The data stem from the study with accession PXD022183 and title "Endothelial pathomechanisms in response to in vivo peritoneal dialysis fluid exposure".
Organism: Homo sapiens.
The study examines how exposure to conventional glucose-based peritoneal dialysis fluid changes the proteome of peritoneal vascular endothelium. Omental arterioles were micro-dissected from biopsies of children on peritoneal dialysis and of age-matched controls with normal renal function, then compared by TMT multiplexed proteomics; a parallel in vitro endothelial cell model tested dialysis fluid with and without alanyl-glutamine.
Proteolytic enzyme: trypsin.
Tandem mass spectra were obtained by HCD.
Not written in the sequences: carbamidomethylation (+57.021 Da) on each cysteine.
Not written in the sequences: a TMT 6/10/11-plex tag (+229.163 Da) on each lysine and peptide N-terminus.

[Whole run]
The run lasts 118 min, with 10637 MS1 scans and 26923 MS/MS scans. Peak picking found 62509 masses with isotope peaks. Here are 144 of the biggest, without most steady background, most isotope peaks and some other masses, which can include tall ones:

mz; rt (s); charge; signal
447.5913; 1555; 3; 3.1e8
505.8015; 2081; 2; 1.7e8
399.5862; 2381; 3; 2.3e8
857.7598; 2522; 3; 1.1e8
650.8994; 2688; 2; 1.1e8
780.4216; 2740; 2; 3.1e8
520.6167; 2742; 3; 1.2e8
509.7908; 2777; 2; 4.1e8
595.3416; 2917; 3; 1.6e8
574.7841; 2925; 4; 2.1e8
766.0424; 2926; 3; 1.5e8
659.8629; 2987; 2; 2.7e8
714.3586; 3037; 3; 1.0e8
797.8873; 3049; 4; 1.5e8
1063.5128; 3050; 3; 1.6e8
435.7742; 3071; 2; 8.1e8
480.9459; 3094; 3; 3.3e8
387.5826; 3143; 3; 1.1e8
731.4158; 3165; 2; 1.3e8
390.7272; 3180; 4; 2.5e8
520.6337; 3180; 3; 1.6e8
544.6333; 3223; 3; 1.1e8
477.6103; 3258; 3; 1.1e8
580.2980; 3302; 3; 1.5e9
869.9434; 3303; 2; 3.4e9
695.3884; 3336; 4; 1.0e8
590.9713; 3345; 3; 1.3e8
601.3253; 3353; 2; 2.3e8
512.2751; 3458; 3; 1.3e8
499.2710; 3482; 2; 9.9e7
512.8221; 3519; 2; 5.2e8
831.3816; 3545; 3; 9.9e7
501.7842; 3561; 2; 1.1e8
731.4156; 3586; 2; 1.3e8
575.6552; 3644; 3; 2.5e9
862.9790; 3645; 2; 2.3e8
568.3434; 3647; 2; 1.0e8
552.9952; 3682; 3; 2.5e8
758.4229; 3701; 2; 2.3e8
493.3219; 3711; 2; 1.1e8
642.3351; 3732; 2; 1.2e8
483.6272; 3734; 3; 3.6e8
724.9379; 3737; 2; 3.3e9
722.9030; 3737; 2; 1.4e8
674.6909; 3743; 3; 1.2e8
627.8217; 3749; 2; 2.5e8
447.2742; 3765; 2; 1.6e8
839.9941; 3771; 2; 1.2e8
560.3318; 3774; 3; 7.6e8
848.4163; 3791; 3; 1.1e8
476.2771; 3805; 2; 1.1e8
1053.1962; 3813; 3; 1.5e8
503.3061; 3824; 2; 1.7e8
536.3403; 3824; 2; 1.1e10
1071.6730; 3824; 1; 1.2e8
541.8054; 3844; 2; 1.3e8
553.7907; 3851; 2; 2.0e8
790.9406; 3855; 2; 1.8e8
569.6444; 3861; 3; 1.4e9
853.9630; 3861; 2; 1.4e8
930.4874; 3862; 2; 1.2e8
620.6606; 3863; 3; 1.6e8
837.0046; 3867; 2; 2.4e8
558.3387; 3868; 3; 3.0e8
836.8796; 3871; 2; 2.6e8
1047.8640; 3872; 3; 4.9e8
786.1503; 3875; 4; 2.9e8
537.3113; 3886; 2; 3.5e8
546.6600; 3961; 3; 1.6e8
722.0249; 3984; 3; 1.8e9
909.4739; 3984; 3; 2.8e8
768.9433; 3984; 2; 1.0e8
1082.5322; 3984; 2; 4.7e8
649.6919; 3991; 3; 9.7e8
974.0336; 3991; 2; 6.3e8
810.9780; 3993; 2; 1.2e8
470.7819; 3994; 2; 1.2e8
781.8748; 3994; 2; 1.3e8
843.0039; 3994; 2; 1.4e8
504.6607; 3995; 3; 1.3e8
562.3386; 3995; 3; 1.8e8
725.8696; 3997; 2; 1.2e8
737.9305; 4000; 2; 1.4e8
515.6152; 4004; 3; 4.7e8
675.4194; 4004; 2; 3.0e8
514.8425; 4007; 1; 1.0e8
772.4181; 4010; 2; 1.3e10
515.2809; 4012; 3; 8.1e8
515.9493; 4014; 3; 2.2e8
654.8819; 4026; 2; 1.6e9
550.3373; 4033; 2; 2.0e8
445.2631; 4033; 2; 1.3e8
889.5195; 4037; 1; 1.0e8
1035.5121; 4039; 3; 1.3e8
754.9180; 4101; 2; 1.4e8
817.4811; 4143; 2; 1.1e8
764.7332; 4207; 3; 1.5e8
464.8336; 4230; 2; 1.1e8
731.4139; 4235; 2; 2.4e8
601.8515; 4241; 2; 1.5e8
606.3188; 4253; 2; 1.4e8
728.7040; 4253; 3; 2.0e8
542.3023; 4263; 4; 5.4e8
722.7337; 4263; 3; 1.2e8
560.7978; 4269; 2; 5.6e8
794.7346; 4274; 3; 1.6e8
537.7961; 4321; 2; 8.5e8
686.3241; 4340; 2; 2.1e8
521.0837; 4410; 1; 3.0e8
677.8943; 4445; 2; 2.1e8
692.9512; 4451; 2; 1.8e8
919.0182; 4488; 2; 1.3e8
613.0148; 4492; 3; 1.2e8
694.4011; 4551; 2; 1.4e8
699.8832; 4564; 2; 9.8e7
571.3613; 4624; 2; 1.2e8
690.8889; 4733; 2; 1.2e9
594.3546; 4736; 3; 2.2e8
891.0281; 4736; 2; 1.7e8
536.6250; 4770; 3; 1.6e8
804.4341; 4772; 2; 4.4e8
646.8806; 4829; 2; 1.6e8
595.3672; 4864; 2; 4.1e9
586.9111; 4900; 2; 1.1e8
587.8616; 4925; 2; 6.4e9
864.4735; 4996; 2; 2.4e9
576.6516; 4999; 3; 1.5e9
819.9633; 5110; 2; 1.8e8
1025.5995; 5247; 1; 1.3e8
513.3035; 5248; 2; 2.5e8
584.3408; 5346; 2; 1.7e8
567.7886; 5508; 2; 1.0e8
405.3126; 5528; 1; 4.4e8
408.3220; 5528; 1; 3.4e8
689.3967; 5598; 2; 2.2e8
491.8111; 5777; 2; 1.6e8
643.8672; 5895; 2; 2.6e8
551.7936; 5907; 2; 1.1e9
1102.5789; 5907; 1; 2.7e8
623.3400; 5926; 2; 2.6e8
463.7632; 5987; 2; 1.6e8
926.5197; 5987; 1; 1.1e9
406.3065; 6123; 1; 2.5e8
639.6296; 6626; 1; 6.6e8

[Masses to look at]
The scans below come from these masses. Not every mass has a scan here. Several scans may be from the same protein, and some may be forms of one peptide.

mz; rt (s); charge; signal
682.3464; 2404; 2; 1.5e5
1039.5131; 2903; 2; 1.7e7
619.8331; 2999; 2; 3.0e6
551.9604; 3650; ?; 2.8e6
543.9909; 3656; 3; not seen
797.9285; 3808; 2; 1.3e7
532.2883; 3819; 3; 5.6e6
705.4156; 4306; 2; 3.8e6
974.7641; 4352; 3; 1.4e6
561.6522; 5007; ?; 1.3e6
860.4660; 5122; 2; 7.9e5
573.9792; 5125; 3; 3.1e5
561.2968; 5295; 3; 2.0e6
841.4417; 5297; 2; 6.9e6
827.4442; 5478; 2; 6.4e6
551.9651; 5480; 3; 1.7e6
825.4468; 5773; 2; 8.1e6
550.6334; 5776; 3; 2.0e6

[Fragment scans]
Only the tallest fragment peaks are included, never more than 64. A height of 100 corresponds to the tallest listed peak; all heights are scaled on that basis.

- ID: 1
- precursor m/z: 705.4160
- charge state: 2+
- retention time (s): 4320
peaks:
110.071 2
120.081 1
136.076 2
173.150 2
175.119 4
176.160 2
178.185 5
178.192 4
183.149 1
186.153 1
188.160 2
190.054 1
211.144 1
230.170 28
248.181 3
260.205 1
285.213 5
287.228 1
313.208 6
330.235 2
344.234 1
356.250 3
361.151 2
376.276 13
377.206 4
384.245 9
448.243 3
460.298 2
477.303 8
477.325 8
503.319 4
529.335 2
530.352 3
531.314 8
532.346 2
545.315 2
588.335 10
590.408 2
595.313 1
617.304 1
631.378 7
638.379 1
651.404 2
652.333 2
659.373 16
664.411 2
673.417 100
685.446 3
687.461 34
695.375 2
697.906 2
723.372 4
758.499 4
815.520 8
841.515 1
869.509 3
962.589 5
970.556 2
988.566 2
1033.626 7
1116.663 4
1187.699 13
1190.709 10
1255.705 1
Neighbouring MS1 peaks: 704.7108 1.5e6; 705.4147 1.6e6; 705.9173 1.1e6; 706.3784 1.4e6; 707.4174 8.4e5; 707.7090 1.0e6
Leading candidate: M[Oxidation]AFGAPLTK
ID confidence: 0.99
From: Short-chain specific acyl-CoA dehydrogenase, mitochondrial (ACADS, P16219)
Peaks accounted for: {"120.081": "imm F", "230.170": "tag ion", "344.234": "y4^2+", "376.276": "y1", "377.206": "b1", "384.245": "b2-CH4SO", "448.243": "b2", "460.298": "y2-NH3", "477.325": "y2", "531.314": "b3-CH4SO", "588.335": "b4-CH4SO", "590.408": "y3", "595.313": "b3", "652.333": "b4", "659.373": "b5-CH4SO", "673.417": "precursor-CH4SO^2+", "687.461": "y4", "695.375": "a5", "723.372": "b5", "758.499": "y5", "815.520": "y6", "869.509": "b7-CH4SO", "962.589": "y7", "970.556": "b8-CH4SO", "1033.626": "y8"}

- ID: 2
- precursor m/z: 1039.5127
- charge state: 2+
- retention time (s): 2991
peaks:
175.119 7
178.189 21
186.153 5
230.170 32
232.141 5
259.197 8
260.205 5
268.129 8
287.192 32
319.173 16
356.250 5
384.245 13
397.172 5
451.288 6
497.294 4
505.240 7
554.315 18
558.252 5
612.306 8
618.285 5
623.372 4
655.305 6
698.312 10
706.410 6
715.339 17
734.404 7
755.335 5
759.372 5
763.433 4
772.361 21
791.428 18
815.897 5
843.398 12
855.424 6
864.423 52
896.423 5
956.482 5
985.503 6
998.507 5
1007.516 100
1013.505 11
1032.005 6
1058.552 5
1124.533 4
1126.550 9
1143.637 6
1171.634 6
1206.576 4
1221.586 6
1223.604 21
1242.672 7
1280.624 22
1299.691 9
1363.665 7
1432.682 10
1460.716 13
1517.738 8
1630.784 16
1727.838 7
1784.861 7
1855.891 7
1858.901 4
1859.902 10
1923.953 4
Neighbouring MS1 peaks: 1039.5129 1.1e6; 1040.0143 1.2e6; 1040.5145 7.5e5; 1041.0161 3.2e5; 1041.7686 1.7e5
Leading candidate: GPP[Oxidation]GPM[Oxidation]GPP[Oxidation]GLAGPP[Oxidation]GESGR
ID confidence: 0.55
Alternative assignments: GPP[Oxidation]GP[Oxidation]MGPP[Oxidation]GLAGPP[Oxidation]GESGR (0.15)
Localization is not certain.
From: Collagen alpha-1(I) chain (COL1A1, P02452), if the peptide is right
Peaks accounted for (first sequence): {"175.119": "y1", "230.170": "tag ion", "232.141": "y2", "259.197": "a1", "268.129": "PP[Oxidation]G internal", "287.192": "b1", "319.173": "y3", "356.250": "a2", "384.245": "b2", "397.172": "PP[Oxidation]GE internal", "497.294": "b3", "505.240": "y5", "554.315": "b4", "612.306": "y13^2+", "618.285": "y6", "698.312": "y7-NH3", "715.339": "y7", "734.404": "b6-CH4SO", "755.335": "y8-NH3", "772.361": "y8", "791.428": "b7-CH4SO", "843.398": "y9", "855.424": "b7", "864.423": "y19-CH4SO^2+", "896.423": "y19^2+", "956.482": "y10", "1007.516": "precursor-CH4SO^2+", "1013.505": "y11", "1058.552": "b10-CH4SO", "1126.550": "y12", "1171.634": "b11-CH4SO", "1206.576": "y13-NH3", "1223.604": "y13", "1242.672": "b12-CH4SO", "1280.624": "y14", "1299.691": "b13-CH4SO", "1363.665": "y15-CH4SO", "1460.716": "y16-CH4SO", "1517.738": "y17-CH4SO", "1630.784": "y18-CH4SO", "1727.838": "y19-CH4SO"}

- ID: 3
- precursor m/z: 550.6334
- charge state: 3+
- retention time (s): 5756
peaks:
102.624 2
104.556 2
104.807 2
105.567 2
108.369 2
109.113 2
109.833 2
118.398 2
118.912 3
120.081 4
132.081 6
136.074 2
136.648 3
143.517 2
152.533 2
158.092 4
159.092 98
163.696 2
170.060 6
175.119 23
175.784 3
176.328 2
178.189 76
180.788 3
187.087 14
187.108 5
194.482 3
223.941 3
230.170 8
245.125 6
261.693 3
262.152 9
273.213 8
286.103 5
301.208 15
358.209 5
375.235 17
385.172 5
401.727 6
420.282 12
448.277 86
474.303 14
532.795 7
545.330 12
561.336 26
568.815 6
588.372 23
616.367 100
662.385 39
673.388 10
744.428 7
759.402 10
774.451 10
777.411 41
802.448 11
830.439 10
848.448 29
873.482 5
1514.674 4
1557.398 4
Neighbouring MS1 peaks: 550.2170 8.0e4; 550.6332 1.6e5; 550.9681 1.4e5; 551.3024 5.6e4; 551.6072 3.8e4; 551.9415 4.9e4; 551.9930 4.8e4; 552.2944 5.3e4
Leading candidate: AFPAWADTSVLSR
ID confidence: 0.99
From: Methylmalonate-semialdehyde/malonate-semialdehyde dehydrogenase [acylating], mitochondrial (ALDH6A1, Q02252)
Peaks accounted for: {"120.081": "imm F", "158.092": "y1-NH3", "159.092": "imm W", "175.119": "y1", "187.108": "SV internal", "230.170": "tag ion", "245.125": "y2-NH3", "262.152": "y2", "273.213": "a1", "301.208": "b1", "358.209": "y3-NH3", "375.235": "y3", "420.282": "a2", "448.277": "b2", "474.303": "y4", "545.330": "b3", "561.336": "y5", "588.372": "a4", "616.367": "b4", "662.385": "y6", "759.402": "y7-H2O", "774.451": "a5", "777.411": "y7", "802.448": "b5", "830.439": "y8-H2O", "848.448": "y8", "873.482": "b6"}

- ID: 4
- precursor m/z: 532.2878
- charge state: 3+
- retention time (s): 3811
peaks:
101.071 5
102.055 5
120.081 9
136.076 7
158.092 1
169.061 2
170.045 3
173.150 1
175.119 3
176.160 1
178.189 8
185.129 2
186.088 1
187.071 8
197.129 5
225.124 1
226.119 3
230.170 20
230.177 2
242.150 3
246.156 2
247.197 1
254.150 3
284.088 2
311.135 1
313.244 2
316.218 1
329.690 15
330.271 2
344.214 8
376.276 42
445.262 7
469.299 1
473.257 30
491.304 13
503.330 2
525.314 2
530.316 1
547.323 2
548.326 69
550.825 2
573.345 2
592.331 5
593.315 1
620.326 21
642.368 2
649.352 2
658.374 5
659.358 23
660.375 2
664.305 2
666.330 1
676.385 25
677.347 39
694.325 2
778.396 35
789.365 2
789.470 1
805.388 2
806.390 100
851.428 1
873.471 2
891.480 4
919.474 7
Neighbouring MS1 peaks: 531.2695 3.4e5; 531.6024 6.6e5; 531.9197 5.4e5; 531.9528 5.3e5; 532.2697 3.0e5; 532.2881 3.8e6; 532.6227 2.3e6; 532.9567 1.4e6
Leading candidate: NEFGEIQGDK
ID confidence: 0.99
From: Protein-glutamine gamma-glutamyltransferase 2 (TGM2, P21980)
Peaks accounted for: {"101.071": "imm Q", "102.055": "imm E", "120.081": "imm F", "158.092": "QG-CO internal", "169.061": "GE-H2O internal", "186.088": "QG internal", "187.071": "GE internal", "230.170": "tag ion", "242.150": "IQ internal", "246.156": "y2^2+", "316.218": "a1", "329.690": "y4-H2O^2+", "344.214": "b1", "376.276": "y1", "445.262": "a2", "473.257": "b2", "491.304": "y2", "530.316": "y3-H2O", "548.326": "y3", "592.331": "a3", "620.326": "b3", "649.352": "a4", "658.374": "y4-H2O", "659.358": "y4-NH3", "676.385": "y4", "677.347": "b4", "778.396": "a5", "789.365": "b5-NH3", "789.470": "y5", "806.390": "b5", "891.480": "a6", "919.474": "b6"}

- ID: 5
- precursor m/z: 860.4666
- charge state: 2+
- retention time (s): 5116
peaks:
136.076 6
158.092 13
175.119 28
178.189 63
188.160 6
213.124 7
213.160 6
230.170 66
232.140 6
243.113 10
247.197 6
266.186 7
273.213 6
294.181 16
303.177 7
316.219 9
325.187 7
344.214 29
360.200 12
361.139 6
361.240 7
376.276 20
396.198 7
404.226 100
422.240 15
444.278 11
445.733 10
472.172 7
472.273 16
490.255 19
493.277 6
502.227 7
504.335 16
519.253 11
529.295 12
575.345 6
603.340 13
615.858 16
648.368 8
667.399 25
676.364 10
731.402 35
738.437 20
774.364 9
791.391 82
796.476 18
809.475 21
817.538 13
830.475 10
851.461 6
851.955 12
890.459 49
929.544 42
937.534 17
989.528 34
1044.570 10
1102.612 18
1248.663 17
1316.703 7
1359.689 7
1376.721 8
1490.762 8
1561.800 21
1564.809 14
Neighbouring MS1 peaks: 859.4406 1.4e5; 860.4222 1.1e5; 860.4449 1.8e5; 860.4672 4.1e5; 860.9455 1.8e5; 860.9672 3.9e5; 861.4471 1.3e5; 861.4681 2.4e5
Leading candidate: NQGFDVVLVDTAGR
ID confidence: 0.99
From: Signal recognition particle receptor subunit alpha (SRPRA, P08240)
Peaks accounted for: {"158.092": "y1-NH3", "175.119": "y1", "213.160": "VL internal", "230.170": "tag ion", "232.140": "y2", "303.177": "y3", "316.219": "a1", "344.214": "b1", "404.226": "y4", "444.278": "a2", "472.273": "b2", "502.227": "y5-NH3", "519.253": "y5", "529.295": "b3", "648.368": "a4", "676.364": "b4", "731.402": "y7", "774.364": "b5-NH3", "791.391": "b5", "830.475": "y8", "851.461": "precursor-H2O^2+", "851.955": "precursor-NH3^2+", "890.459": "b6", "929.544": "y9", "989.528": "b7", "1044.570": "y10", "1102.612": "b8", "1248.663": "y12", "1316.703": "b10", "1359.689": "y13-NH3", "1376.721": "y13"}

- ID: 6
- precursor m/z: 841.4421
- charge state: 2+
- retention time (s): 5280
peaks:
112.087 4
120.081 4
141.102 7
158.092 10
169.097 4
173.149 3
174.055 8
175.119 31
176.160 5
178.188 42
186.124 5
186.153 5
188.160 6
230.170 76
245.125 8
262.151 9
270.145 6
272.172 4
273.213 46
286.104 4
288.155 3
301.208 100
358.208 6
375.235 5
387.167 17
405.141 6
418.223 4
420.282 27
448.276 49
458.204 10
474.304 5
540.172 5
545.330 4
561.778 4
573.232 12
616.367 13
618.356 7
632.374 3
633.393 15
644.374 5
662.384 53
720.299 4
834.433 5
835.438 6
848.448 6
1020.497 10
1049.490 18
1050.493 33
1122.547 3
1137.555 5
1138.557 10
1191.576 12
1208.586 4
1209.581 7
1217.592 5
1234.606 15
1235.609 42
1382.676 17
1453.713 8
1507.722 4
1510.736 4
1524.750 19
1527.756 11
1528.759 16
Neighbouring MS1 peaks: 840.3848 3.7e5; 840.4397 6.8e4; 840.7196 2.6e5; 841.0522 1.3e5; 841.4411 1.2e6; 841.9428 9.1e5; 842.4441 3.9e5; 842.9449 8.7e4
Against scan 3, this peptide measures about 31.99 Da heavier. The peaks in common include that scan's b3, b4, y1, y2, y3, y4, y6 and y8. Moved by the same mass: scan 3's b5 to 834.433.
Leading candidate: AFPAW[Dioxidation]ADTSVLSR
ID confidence: 0.90
From: Methylmalonate-semialdehyde/malonate-semialdehyde dehydrogenase [acylating], mitochondrial (ALDH6A1, Q02252)
Peaks accounted for: {"112.087": "imm R-NH3", "120.081": "imm F", "141.102": "PA-CO internal", "158.092": "y1-NH3", "169.097": "PA internal", "175.119": "y1", "230.170": "tag ion", "245.125": "y2-NH3", "262.151": "y2", "270.145": "TSV-H2O internal", "273.213": "a1", "288.155": "TSV internal", "301.208": "b1", "358.208": "y3-NH3", "375.235": "y3", "387.167": "PAW[Dioxidation] internal", "405.141": "W[Dioxidation]AD internal", "420.282": "a2", "448.276": "b2", "458.204": "PAW[Dioxidation]A internal", "474.304": "y4", "545.330": "b3", "573.232": "PAW[Dioxidation]AD internal", "616.367": "b4", "644.374": "y6-H2O", "662.384": "y6", "834.433": "b5", "848.448": "y8", "1020.497": "b7", "1049.490": "y9-NH3", "1137.555": "y10", "1208.586": "b9", "1234.606": "y11"}

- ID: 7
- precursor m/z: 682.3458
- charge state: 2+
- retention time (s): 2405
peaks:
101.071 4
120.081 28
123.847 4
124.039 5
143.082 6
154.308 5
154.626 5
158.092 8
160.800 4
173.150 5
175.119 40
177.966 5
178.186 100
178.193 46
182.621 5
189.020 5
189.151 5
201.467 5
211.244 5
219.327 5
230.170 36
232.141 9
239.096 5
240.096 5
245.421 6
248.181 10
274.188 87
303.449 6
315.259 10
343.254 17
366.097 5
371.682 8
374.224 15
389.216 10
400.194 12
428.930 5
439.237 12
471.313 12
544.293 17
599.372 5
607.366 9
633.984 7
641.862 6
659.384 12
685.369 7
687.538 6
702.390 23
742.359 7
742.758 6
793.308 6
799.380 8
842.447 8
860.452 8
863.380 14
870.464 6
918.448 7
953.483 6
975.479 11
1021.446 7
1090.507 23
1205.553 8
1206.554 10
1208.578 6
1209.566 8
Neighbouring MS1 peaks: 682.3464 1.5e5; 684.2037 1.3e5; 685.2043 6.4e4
Leading candidate: IQQCTDDVR
ID confidence: 0.99
From: Coactosin-like protein (COTL1, Q14019)
Peaks accounted for: {"101.071": "imm Q", "158.092": "y1-NH3", "175.119": "y1", "230.170": "tag ion", "274.188": "y2", "315.259": "a1", "343.254": "b1", "389.216": "y3", "471.313": "b2", "599.372": "b3", "842.447": "b5-H2O", "860.452": "b5", "975.479": "b6", "1021.446": "y8", "1090.507": "b7"}

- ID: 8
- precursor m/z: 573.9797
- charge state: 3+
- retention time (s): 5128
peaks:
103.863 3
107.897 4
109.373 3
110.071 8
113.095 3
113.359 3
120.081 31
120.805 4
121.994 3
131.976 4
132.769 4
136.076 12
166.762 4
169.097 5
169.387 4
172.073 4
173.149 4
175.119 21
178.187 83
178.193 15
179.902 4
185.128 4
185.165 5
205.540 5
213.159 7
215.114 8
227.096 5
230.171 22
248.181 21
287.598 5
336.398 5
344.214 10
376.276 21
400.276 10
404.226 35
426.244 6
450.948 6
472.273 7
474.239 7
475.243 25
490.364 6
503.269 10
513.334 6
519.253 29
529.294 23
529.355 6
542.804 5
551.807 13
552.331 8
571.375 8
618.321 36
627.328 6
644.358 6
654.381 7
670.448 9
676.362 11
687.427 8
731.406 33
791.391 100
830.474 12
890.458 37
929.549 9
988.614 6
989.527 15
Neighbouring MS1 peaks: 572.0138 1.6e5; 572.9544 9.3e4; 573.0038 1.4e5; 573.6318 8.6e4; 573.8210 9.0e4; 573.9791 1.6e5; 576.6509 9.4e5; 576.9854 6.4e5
The same neutral mass as scan 5, at another charge and at about the same time. Shared peaks include that scan's b6, b7, y1, y4, y5, y7, y8 and y9.
Leading candidate: NQGFDVVLVDTAGR
ID confidence: 0.99
From: Signal recognition particle receptor subunit alpha (SRPRA, P08240)
Peaks accounted for: {"120.081": "imm F", "175.119": "y1", "185.165": "VL-CO internal", "213.159": "VL internal", "215.114": "y2-NH3", "230.171": "tag ion", "344.214": "b1", "404.226": "y4", "472.273": "b2", "519.253": "y5", "529.294": "b3", "618.321": "y6", "676.362": "b4", "731.406": "y7", "791.391": "b5", "830.474": "y8", "890.458": "b6", "929.549": "y9", "989.527": "b7"}

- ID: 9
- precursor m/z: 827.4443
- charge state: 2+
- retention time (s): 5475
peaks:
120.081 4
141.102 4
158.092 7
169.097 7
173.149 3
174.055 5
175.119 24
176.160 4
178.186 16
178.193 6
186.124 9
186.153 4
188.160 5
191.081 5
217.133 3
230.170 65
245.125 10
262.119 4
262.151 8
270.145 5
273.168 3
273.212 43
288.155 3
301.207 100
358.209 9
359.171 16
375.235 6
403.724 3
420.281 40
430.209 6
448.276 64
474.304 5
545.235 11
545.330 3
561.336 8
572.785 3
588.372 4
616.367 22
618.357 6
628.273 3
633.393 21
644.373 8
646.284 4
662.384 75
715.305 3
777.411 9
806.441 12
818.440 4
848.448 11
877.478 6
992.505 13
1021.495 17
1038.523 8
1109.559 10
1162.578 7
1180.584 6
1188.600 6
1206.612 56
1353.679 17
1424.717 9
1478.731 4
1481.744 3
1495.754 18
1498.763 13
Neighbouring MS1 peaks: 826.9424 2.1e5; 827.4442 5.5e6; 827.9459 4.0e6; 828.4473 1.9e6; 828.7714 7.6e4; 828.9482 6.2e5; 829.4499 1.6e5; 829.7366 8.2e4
Compared with scan 3, this peptide measures about 4.00 Da heavier. The peaks in common include scan 3's y1, y2, y3, y4, y5, y6, y7 and y8. Moved by the same mass: that scan's b5 to 806.441, b6 to 877.478.
Leading candidate: AFPAW[Trp->Kynurenin]ADTSVLSR
ID confidence: 0.90
From: Methylmalonate-semialdehyde/malonate-semialdehyde dehydrogenase [acylating], mitochondrial (ALDH6A1, Q02252)
Peaks accounted for: {"120.081": "imm F", "141.102": "PA-CO internal", "158.092": "y1-NH3", "169.097": "PA internal", "175.119": "y1", "230.170": "tag ion", "245.125": "y2-NH3", "262.119": "AW[Trp->Kynurenin] internal", "262.151": "y2", "270.145": "TSV-H2O internal", "273.212": "a1", "288.155": "TSV internal", "301.207": "b1", "358.209": "y3-NH3", "359.171": "PAW[Trp->Kynurenin] internal", "375.235": "y3", "420.281": "a2", "430.209": "PAW[Trp->Kynurenin]A internal", "448.276": "b2", "474.304": "y4", "545.235": "PAW[Trp->Kynurenin]AD internal", "545.330": "b3", "561.336": "y5", "588.372": "a4", "616.367": "b4", "644.373": "y6-H2O", "646.284": "PAW[Trp->Kynurenin]ADT internal", "662.384": "y6", "777.411": "y7", "806.441": "b5", "818.440": "precursor-H2O^2+", "848.448": "y8", "877.478": "b6", "992.505": "b7", "1021.495": "y9-NH3", "1038.523": "y9", "1109.559": "y10", "1162.578": "b9-H2O", "1180.584": "b9", "1188.600": "y11-H2O", "1206.612": "y11", "1353.679": "y12"}

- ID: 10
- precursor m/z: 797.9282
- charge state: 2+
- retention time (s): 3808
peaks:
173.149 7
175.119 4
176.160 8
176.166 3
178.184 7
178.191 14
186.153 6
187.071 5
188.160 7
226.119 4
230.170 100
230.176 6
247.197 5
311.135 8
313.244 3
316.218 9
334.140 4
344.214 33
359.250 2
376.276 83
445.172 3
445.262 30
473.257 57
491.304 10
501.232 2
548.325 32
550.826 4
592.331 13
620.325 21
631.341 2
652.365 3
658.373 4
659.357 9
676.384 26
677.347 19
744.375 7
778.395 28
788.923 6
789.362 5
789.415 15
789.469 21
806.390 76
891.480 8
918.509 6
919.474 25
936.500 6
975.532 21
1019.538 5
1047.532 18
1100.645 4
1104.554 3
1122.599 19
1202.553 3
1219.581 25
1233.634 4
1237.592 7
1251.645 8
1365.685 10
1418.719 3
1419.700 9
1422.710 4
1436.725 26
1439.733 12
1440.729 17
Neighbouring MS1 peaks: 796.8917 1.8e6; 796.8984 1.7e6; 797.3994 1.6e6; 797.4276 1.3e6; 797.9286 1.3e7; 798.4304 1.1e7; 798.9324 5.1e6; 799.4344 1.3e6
The same neutral mass as scan 4, at another charge and at about the same time. The peaks in common include that scan's b4, b5, b6, y1, y2, y3, y4 and y5.
Leading candidate: NEFGEIQGDK
ID confidence: 0.99
From: Protein-glutamine gamma-glutamyltransferase 2 (TGM2, P21980)
Peaks accounted for: {"187.071": "GE internal", "230.170": "tag ion", "316.218": "a1", "334.140": "EFG internal", "344.214": "b1", "359.250": "y1-NH3", "376.276": "y1", "445.262": "a2", "473.257": "b2", "491.304": "y2", "548.325": "y3", "592.331": "a3", "620.325": "b3", "658.373": "y4-H2O", "659.357": "y4-NH3", "676.384": "y4", "677.347": "b4", "778.395": "a5", "788.923": "precursor-H2O^2+", "789.362": "b5-NH3", "789.415": "precursor-NH3^2+", "789.469": "y5", "806.390": "b5", "891.480": "a6", "918.509": "y6", "919.474": "b6", "975.532": "y7", "1019.538": "a7", "1047.532": "b7", "1104.554": "b8", "1122.599": "y8", "1202.553": "b9-NH3", "1219.581": "b9", "1233.634": "y9-H2O", "1251.645": "y9"}

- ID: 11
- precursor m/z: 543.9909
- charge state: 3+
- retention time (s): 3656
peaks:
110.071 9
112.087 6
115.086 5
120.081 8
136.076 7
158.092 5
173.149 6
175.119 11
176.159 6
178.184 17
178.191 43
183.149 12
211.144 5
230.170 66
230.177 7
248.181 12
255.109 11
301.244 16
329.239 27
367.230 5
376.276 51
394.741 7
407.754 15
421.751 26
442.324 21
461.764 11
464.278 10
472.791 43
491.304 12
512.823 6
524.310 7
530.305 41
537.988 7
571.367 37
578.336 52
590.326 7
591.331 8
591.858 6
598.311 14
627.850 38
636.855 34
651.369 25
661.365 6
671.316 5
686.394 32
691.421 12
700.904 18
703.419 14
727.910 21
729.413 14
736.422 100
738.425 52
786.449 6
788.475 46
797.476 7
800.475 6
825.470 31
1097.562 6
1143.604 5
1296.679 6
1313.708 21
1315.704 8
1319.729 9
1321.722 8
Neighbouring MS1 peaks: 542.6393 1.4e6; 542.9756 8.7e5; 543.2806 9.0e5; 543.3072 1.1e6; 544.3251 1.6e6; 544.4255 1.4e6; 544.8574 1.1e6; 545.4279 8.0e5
Leading candidate: VLEDRPLSDK
ID confidence: 0.99
From: Integrin beta-3 (ITGB3, P05106)
Peaks accounted for: {"112.087": "imm R-NH3", "183.149": "PL-CO internal", "211.144": "PL internal", "230.170": "tag ion", "301.244": "a1", "329.239": "b1", "376.276": "y1", "394.741": "y5^2+", "421.751": "b5^2+", "442.324": "b2", "461.764": "b6-NH3^2+", "464.278": "y6-NH3^2+", "472.791": "y6^2+", "491.304": "y2", "530.305": "y7^2+", "537.988": "precursor-H2O^3+", "571.367": "b3", "578.336": "y3", "627.850": "b9^2+", "651.369": "y9^2+", "686.394": "b4", "691.421": "y4", "788.475": "y5", "825.470": "b5-NH3"}

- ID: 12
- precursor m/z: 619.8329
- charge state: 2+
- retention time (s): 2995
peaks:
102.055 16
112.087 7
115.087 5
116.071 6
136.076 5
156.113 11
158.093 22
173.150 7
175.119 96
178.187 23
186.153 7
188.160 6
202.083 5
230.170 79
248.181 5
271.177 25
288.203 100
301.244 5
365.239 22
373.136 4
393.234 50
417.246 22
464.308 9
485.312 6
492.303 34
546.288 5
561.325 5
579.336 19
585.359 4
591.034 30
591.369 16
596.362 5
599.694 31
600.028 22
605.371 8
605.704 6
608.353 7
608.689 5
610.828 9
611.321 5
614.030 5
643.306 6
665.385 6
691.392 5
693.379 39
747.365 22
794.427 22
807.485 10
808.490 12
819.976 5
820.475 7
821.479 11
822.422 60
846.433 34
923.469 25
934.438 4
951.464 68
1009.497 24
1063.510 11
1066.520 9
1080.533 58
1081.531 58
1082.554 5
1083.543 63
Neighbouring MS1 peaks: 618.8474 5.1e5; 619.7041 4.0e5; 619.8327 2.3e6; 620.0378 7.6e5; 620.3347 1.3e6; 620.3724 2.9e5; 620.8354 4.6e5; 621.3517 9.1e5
Leading candidate: YVSNEELR
ID confidence: 0.99
From: Elongation factor 1-gamma (EEF1G, P26641)
Peaks accounted for: {"102.055": "imm E", "112.087": "imm R-NH3", "136.076": "imm Y", "158.093": "y1-NH3", "175.119": "y1", "202.083": "SN internal", "230.170": "tag ion", "271.177": "y2-NH3", "288.203": "y2", "365.239": "a1", "373.136": "NEE internal", "393.234": "b1", "417.246": "y3", "464.308": "a2", "492.303": "b2", "546.288": "y4", "561.325": "b3-H2O", "579.336": "b3", "610.828": "precursor-H2O^2+", "611.321": "precursor-NH3^2+", "643.306": "y5-NH3", "665.385": "a4", "693.379": "b4", "747.365": "y6", "794.427": "a5", "822.422": "b5", "846.433": "y7", "923.469": "a6", "934.438": "b6-NH3", "951.464": "b6"}

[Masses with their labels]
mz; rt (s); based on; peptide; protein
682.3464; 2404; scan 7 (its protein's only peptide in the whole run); IQQCTDDVR; COTL1 (rests on one peptide)
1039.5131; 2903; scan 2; GPP[Oxidation]GPM[Oxidation]GPP[Oxidation]GLAGPP[Oxidation]GESGR (uncertain); COL1A1, if the peptide is right
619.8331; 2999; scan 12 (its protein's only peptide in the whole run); YVSNEELR; EEF1G (rests on one peptide)
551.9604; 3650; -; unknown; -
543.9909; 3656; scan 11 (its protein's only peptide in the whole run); VLEDRPLSDK; ITGB3 (rests on one peptide)
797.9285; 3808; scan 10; NEFGEIQGDK; TGM2
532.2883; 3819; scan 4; NEFGEIQGDK; TGM2
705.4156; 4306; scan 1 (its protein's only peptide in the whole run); M[Oxidation]AFGAPLTK; ACADS (rests on one peptide)
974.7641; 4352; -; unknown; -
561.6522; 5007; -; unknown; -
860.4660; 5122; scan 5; NQGFDVVLVDTAGR; SRPRA
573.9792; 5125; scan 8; NQGFDVVLVDTAGR; SRPRA
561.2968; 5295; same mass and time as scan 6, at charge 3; AFPAW[Dioxidation]ADTSVLSR; ALDH6A1
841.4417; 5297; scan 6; AFPAW[Dioxidation]ADTSVLSR; ALDH6A1
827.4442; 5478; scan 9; AFPAW[Trp->Kynurenin]ADTSVLSR; ALDH6A1
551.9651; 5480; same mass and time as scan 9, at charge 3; AFPAW[Trp->Kynurenin]ADTSVLSR; ALDH6A1
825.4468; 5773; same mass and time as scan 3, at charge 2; AFPAWADTSVLSR; ALDH6A1
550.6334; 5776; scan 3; AFPAWADTSVLSR; ALDH6A1